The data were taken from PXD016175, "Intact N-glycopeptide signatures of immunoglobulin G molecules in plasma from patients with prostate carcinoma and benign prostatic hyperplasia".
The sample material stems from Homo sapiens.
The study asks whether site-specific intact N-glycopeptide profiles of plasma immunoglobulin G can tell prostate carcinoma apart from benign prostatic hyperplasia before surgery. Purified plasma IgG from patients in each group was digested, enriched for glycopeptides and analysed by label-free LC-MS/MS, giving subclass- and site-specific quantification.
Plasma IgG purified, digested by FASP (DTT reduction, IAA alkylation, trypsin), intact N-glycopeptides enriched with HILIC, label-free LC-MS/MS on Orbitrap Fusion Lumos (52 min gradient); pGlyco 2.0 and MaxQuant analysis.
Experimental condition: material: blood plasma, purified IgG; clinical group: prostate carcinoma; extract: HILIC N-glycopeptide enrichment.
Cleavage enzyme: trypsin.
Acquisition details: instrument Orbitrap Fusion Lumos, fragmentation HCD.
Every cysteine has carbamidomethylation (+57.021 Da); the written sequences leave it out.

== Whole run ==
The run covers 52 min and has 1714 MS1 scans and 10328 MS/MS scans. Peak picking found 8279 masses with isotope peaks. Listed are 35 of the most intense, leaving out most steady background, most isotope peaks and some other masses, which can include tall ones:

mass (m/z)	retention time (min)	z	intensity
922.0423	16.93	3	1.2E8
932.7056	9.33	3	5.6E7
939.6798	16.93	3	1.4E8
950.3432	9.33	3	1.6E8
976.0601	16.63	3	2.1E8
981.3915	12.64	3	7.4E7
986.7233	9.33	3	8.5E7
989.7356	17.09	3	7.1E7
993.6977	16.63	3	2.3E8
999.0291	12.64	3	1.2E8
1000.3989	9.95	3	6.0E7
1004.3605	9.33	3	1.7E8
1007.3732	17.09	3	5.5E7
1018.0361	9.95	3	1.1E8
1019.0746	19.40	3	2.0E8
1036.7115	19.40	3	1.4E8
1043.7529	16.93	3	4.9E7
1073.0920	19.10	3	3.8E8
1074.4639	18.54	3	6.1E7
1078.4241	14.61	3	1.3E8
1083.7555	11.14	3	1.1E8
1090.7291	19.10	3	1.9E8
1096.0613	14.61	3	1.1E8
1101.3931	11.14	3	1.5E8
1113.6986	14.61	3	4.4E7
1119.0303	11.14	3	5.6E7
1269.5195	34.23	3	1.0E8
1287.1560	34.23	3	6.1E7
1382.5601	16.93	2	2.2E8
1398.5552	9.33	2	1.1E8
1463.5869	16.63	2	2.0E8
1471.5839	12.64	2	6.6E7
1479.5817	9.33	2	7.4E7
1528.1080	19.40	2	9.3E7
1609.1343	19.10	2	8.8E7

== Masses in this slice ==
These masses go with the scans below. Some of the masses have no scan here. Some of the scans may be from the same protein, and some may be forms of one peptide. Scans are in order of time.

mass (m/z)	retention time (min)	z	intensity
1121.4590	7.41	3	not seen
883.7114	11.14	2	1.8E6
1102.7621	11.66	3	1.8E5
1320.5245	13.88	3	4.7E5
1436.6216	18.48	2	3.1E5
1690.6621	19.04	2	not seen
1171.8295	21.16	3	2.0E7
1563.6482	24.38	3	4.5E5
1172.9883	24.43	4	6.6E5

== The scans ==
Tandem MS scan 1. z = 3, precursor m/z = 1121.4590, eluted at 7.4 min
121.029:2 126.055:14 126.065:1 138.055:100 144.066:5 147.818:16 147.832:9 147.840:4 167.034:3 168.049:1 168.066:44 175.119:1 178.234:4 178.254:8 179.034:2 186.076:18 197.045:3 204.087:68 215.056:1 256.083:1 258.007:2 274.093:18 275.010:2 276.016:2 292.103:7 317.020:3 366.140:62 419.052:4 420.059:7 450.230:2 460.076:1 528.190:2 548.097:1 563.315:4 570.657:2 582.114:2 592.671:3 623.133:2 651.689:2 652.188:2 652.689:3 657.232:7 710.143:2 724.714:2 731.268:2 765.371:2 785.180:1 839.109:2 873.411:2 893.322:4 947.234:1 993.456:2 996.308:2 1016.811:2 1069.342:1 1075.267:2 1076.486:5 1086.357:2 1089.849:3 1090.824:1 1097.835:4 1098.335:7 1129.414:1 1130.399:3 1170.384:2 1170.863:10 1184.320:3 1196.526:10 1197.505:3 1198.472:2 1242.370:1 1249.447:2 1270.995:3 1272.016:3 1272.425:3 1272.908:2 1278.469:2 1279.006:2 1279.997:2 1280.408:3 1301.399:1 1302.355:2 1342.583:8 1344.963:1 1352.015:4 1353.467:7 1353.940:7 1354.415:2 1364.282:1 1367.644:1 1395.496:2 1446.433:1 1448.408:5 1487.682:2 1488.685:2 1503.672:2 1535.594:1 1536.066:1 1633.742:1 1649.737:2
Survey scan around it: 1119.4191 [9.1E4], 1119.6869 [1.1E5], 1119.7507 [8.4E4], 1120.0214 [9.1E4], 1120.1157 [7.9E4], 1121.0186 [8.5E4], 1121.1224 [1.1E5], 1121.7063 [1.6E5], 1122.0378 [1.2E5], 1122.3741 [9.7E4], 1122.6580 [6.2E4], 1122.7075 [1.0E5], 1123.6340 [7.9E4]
Assignments: 175.119 (y1), 450.230 (y4), 563.315 (y5), 765.371 (y7), 993.456 (y9), 138.055 (ox HexNAc fragment), 144.066 (ox HexNAc fragment), 168.066 (ox HexNAc-2H2O), 186.076 (ox HexNAc-H2O), 204.087 (ox HexNAc), 366.140 (ox HexHexNAc), 528.190 (ox Hex2HexNAc), 1487.682 (Y1), 1633.742 (Y1+Fuc), 1488.685 (Y1 13C)
Peptide: YKNNSDISSTR with an N-glycan of about 2077 Da, composition not settled, taking the precursor as the M+1 isotope peak, probability 90%
Source protein: Immunoglobulin heavy constant mu (IGHM, P01871)

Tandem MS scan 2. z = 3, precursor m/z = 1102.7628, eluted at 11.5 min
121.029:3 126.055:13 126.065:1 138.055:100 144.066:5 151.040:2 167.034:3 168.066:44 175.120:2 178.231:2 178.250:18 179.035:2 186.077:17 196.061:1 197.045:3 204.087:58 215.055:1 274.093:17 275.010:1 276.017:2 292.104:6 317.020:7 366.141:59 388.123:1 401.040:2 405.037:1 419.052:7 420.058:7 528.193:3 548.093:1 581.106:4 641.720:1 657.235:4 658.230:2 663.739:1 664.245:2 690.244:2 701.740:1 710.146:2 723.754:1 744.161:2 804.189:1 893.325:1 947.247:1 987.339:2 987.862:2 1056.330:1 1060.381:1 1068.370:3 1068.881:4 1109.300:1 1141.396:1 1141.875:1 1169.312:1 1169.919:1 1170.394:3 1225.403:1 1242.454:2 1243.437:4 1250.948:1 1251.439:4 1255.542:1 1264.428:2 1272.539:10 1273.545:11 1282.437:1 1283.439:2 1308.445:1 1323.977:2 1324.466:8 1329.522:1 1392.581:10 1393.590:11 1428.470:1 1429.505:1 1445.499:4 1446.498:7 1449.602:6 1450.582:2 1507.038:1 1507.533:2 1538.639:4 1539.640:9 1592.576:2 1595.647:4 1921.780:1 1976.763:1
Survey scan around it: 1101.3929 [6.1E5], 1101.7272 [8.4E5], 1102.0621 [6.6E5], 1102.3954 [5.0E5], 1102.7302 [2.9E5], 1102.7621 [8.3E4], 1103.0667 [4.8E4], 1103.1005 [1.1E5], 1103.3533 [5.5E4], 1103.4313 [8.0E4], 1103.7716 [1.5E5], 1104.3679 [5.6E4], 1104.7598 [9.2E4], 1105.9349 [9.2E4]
Assignments: 175.120 (y1), 664.245 (b5), 138.055 (ox HexNAc fragment), 144.066 (ox HexNAc fragment), 168.066 (ox HexNAc-2H2O), 186.077 (ox HexNAc-H2O), 204.087 (ox HexNAc), 274.093 (ox NeuAc-H2O), 292.104 (ox NeuAc), 366.141 (ox HexHexNAc), 528.193 (ox Hex2HexNAc), 657.235 (ox HexHexNAcNeuAc), 1392.581 (Y1), 1595.647 (Y2), 1393.590 (Y1 13C)
Peptide: EEQYNSTYR carrying about 2117 Da of N-glycan of unsettled composition, probability 90%
Source protein: Immunoglobulin gamma-1 heavy chain (P0DOX5) (or a close relative)

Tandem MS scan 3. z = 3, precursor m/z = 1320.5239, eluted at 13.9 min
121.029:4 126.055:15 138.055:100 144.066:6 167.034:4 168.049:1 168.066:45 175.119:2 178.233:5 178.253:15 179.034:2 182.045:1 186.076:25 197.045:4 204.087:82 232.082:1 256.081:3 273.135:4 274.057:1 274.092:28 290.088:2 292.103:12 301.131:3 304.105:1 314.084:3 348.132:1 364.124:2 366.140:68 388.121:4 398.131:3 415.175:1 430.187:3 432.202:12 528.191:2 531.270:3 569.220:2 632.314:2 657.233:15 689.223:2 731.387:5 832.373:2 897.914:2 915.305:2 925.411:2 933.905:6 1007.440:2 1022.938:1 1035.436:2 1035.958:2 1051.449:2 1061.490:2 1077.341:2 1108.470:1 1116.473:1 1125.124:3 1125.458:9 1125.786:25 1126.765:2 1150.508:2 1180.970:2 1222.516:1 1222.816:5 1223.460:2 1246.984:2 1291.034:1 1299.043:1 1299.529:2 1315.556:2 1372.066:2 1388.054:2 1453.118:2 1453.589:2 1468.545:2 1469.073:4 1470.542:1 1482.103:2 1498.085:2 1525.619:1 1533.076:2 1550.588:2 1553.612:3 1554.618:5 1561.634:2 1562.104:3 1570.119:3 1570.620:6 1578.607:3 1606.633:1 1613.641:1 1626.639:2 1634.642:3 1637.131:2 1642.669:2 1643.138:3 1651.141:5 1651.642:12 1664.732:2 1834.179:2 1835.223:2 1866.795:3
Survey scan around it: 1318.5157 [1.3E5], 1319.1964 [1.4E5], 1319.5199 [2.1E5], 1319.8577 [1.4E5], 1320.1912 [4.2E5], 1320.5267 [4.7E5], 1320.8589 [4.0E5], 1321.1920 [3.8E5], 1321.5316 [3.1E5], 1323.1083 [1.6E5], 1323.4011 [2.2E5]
Assignments: 175.119 (y1), 432.202 (y3), 531.270 (y4), 632.314 (y5), 731.387 (y6), 1061.490 (y9), 301.131 (b2), 415.175 (y3-NH3), 1116.473 (b10-NH3), 273.135 (a2), 138.055 (ox HexNAc fragment), 144.066 (ox HexNAc fragment), 168.066 (ox HexNAc-2H2O), 186.076 (ox HexNAc-H2O), 204.087 (ox HexNAc), 366.140 (ox HexHexNAc), 528.191 (ox Hex2HexNAc), 832.373 (Y0^2), 933.905 (Y1^2), 1108.470 (Y2+Fuc^2)
Peptide: HYTNSSQDVTVPCR plus an N-glycan near 2296 Da; its composition is open, probability 90%
Source protein: Immunoglobulin alpha-2 heavy chain (P0DOX2) (or a close relative)

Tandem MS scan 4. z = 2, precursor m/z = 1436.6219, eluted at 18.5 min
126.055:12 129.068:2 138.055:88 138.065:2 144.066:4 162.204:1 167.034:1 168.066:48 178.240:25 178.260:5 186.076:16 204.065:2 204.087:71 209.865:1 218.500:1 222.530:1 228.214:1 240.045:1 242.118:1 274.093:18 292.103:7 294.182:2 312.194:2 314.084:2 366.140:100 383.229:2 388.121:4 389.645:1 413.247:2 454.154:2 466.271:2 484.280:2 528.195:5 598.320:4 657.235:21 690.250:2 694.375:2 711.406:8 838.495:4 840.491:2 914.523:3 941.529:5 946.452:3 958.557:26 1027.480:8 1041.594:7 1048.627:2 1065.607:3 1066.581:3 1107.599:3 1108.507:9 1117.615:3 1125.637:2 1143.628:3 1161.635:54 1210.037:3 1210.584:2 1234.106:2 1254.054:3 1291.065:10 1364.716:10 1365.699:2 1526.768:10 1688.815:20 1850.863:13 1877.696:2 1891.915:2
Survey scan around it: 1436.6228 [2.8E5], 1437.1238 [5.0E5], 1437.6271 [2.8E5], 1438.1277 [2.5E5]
Assignments: 312.194 (b3), 413.247 (b4), 484.280 (b5), 598.320 (b6), 711.406 (b7), 840.491 (y8-NH3), 294.182 (b3-H2O), 466.271 (b5-H2O), 694.375 (b7-NH3), 138.055 (ox HexNAc fragment), 144.066 (ox HexNAc fragment), 168.066 (ox HexNAc-2H2O), 186.076 (ox HexNAc-H2O), 204.087 (ox HexNAc), 274.093 (ox NeuAc-H2O), 292.103 (ox NeuAc), 366.140 (ox HexHexNAc), 528.195 (ox Hex2HexNAc), 657.235 (ox HexHexNAcNeuAc), 958.557 (Y0), 1161.635 (Y1), 1364.716 (Y2), 1526.768 (Y3), 1688.815 (Y4), 1850.863 (Y5), 383.229 (internal-PLTA)
Peptide: TPLTAN[Glycan:HexNAc4Hex5NeuAc1]ITK, probability 90%
Source protein: Immunoglobulin alpha-2 heavy chain (P0DOX2) (or a close relative)

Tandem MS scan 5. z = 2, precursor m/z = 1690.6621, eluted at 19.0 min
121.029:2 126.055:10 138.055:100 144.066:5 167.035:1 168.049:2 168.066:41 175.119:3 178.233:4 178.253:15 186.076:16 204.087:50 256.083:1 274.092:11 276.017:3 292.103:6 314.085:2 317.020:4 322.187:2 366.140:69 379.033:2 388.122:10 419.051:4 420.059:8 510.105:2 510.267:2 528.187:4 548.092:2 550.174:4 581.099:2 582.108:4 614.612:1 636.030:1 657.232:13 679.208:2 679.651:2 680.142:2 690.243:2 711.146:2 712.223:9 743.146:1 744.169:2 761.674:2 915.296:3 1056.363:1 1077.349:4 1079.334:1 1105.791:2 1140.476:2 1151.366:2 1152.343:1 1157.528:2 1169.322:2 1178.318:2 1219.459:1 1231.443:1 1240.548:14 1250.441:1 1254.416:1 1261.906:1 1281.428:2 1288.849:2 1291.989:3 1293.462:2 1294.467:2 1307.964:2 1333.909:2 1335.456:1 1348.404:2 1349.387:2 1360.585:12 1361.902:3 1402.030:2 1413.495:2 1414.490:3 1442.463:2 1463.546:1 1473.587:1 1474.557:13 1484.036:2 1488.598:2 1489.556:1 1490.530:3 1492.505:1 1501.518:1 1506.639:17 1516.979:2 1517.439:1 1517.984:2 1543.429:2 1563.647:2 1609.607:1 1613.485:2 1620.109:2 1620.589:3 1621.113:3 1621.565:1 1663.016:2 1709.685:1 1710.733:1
Assignments: 175.119 (y1), 322.187 (y2), 510.267 (y4), 138.055 (ox HexNAc fragment), 144.066 (ox HexNAc fragment), 168.066 (ox HexNAc-2H2O), 186.076 (ox HexNAc-H2O), 204.087 (ox HexNAc), 274.092 (ox NeuAc-H2O), 292.103 (ox NeuAc), 366.140 (ox HexHexNAc), 528.187 (ox Hex2HexNAc), 657.232 (ox HexHexNAcNeuAc), 1157.528 (Y0), 1360.585 (Y1), 1506.639 (Y1+Fuc)
Peptide: EEQFN[Glycan:HexNAc4Hex6Fuc1NeuAc1]STFR picked at isotope +1, probability 90%
Source protein: Immunoglobulin heavy constant gamma 2 (IGHG2, P01859)

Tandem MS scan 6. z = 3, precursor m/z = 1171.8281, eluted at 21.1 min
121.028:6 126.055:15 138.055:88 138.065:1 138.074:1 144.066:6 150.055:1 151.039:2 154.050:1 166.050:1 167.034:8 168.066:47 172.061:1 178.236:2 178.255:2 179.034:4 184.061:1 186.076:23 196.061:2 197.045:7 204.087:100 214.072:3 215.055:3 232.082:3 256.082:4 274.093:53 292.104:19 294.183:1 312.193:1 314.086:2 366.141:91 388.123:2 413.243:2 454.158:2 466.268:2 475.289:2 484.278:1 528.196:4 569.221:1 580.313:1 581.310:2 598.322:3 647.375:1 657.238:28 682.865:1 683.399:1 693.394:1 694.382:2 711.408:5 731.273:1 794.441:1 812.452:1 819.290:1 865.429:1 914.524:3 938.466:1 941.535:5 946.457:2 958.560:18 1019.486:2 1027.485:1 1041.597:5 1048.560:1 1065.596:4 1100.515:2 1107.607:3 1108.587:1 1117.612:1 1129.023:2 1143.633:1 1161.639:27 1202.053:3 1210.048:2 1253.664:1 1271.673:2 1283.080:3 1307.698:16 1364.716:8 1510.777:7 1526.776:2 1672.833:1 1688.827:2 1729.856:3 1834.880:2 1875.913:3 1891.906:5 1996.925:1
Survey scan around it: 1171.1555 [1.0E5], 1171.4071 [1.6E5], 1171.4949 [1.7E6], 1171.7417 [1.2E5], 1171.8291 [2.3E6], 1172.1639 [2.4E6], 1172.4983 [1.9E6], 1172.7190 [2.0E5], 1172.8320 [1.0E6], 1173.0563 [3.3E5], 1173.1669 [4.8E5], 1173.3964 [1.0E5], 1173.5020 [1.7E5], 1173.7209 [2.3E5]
Assignments: 475.289 (y4), 647.375 (y6), 312.193 (b3), 413.243 (b4), 484.278 (b5), 598.322 (b6), 711.408 (b7), 812.452 (b8), 294.183 (b3-H2O), 466.268 (b5-H2O), 580.313 (b6-H2O), 693.394 (b7-H2O), 694.382 (b7-NH3), 794.441 (b8-H2O), 138.055 (ox HexNAc fragment), 144.066 (ox HexNAc fragment), 168.066 (ox HexNAc-2H2O), 186.076 (ox HexNAc-H2O), 204.087 (ox HexNAc), 274.093 (ox NeuAc-H2O), 292.104 (ox NeuAc), 366.141 (ox HexHexNAc), 528.196 (ox Hex2HexNAc), 657.238 (ox HexHexNAcNeuAc), 682.865 (Y2^2), 958.560 (Y0), 1161.639 (Y1), 1307.698 (Y1+Fuc), 1364.716 (Y2), 1510.777 (Y2+Fuc), 1526.776 (Y3), 1688.827 (Y4)
Peptide: TPLTAN[Glycan:HexNAc5Hex5Fuc1NeuAc2]ITK picked at isotope +1, probability 90%
Source protein: Immunoglobulin alpha-2 heavy chain (P0DOX2) (or a close relative)

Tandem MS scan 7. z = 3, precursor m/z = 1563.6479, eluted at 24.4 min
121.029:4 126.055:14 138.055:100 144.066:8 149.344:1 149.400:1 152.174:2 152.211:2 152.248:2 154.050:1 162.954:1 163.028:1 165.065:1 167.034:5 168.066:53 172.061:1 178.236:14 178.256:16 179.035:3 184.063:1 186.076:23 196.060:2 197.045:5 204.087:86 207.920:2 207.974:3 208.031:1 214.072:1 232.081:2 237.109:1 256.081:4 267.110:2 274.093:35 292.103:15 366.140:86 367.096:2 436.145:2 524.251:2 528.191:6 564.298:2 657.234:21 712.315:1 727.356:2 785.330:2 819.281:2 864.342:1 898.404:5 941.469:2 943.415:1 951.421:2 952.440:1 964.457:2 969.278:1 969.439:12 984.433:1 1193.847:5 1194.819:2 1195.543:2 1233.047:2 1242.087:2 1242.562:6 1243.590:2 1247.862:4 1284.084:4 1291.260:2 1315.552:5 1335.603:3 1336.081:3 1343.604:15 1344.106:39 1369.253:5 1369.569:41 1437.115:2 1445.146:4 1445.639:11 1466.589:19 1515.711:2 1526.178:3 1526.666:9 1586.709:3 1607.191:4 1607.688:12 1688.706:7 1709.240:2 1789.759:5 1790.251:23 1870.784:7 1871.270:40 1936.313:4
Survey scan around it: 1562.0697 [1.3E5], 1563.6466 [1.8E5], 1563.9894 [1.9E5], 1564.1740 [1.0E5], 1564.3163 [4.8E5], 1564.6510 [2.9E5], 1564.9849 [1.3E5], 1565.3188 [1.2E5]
Assignments: 564.298 (y5), 727.356 (y6), 524.251 (b4), 785.330 (b6), 898.404 (b7), 969.439 (b8), 1195.543 (b10), 951.421 (b8-H2O), 138.055 (ox HexNAc fragment), 144.066 (ox HexNAc fragment), 168.066 (ox HexNAc-2H2O), 186.076 (ox HexNAc-H2O), 204.087 (ox HexNAc), 274.093 (ox NeuAc-H2O), 292.103 (ox NeuAc), 366.140 (ox HexHexNAc), 528.191 (ox Hex2HexNAc), 657.234 (ox HexHexNAcNeuAc), 1242.087 (Y0^2), 1343.604 (Y1^2), 1445.146 (Y2^2), 1526.178 (Y3^2), 1607.191 (Y4^2), 267.110 (internal-EH), 1344.106 (Y1^2 13C), 1445.639 (Y2^2 13C), 1607.688 (Y4^2 13C)
Peptide: KEHETCLAPELYNGN[Glycan:HexNAc4Hex5NeuAc2]YSTTQK picked at isotope +1, probability 90%
Source protein: Coagulation factor XIII B chain (F13B, P05160)

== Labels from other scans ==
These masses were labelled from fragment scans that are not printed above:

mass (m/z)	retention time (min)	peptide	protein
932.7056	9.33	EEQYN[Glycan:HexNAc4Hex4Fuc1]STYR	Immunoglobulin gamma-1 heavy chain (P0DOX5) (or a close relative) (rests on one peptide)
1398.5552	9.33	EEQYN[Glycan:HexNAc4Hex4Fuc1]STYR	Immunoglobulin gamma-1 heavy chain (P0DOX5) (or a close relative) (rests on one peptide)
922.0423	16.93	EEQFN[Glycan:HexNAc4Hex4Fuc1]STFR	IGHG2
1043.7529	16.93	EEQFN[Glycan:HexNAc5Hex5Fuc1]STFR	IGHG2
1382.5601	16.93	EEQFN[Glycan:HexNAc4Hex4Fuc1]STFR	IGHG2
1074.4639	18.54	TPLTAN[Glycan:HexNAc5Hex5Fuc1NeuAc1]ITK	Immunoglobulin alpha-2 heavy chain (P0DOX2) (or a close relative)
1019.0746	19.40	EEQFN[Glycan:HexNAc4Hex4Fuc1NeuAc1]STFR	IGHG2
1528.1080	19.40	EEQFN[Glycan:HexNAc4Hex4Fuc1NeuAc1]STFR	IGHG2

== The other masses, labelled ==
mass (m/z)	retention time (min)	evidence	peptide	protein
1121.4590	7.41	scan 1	YKNNSDISSTR with an N-glycan of about 2077 Da, composition not settled, taking the precursor as the M+1 isotope peak	IGHM
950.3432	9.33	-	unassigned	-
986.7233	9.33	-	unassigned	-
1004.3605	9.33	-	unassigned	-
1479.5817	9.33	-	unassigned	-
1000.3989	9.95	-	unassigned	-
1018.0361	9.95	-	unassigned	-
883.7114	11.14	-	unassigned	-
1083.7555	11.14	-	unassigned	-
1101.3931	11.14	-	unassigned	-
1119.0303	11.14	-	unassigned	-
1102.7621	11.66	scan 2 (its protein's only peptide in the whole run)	EEQYNSTYR plus an N-glycan near 2117 Da; its composition is open	Immunoglobulin gamma-1 heavy chain (P0DOX5) (or a close relative) (rests on one peptide)
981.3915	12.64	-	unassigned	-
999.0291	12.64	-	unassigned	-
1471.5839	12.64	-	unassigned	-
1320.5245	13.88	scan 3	HYTNSSQDVTVPCR with an N-glycan of about 2296 Da, composition not settled	Immunoglobulin alpha-2 heavy chain (P0DOX2) (or a close relative)
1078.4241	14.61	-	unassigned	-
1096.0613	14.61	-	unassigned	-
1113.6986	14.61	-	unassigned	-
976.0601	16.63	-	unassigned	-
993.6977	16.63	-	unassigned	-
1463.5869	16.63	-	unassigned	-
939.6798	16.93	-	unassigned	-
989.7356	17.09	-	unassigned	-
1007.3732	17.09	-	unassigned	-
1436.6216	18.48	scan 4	TPLTAN[Glycan:HexNAc4Hex5NeuAc1]ITK	Immunoglobulin alpha-2 heavy chain (P0DOX2) (or a close relative)
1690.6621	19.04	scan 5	EEQFN[Glycan:HexNAc4Hex6Fuc1NeuAc1]STFR picked at isotope +1	IGHG2
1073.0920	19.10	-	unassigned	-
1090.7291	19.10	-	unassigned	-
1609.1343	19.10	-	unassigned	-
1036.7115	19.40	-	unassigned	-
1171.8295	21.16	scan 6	TPLTAN[Glycan:HexNAc5Hex5Fuc1NeuAc2]ITK picked at isotope +1	Immunoglobulin alpha-2 heavy chain (P0DOX2) (or a close relative)
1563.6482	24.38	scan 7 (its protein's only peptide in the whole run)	KEHETCLAPELYNGN[Glycan:HexNAc4Hex5NeuAc2]YSTTQK picked at isotope +1	F13B (rests on one peptide)
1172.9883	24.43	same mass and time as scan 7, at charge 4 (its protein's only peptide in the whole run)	KEHETCLAPELYNGN[Glycan:HexNAc4Hex5NeuAc2]YSTTQK picked at isotope +1	F13B (rests on one peptide)
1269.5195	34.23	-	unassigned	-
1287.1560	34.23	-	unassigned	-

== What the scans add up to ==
- Scans 3, 4 and 6: 2 peptides of Immunoglobulin alpha-2 heavy chain (P0DOX2). These scans cover residues 204-217 and 315-323 of its 455 residues. Each could also come from a close relative.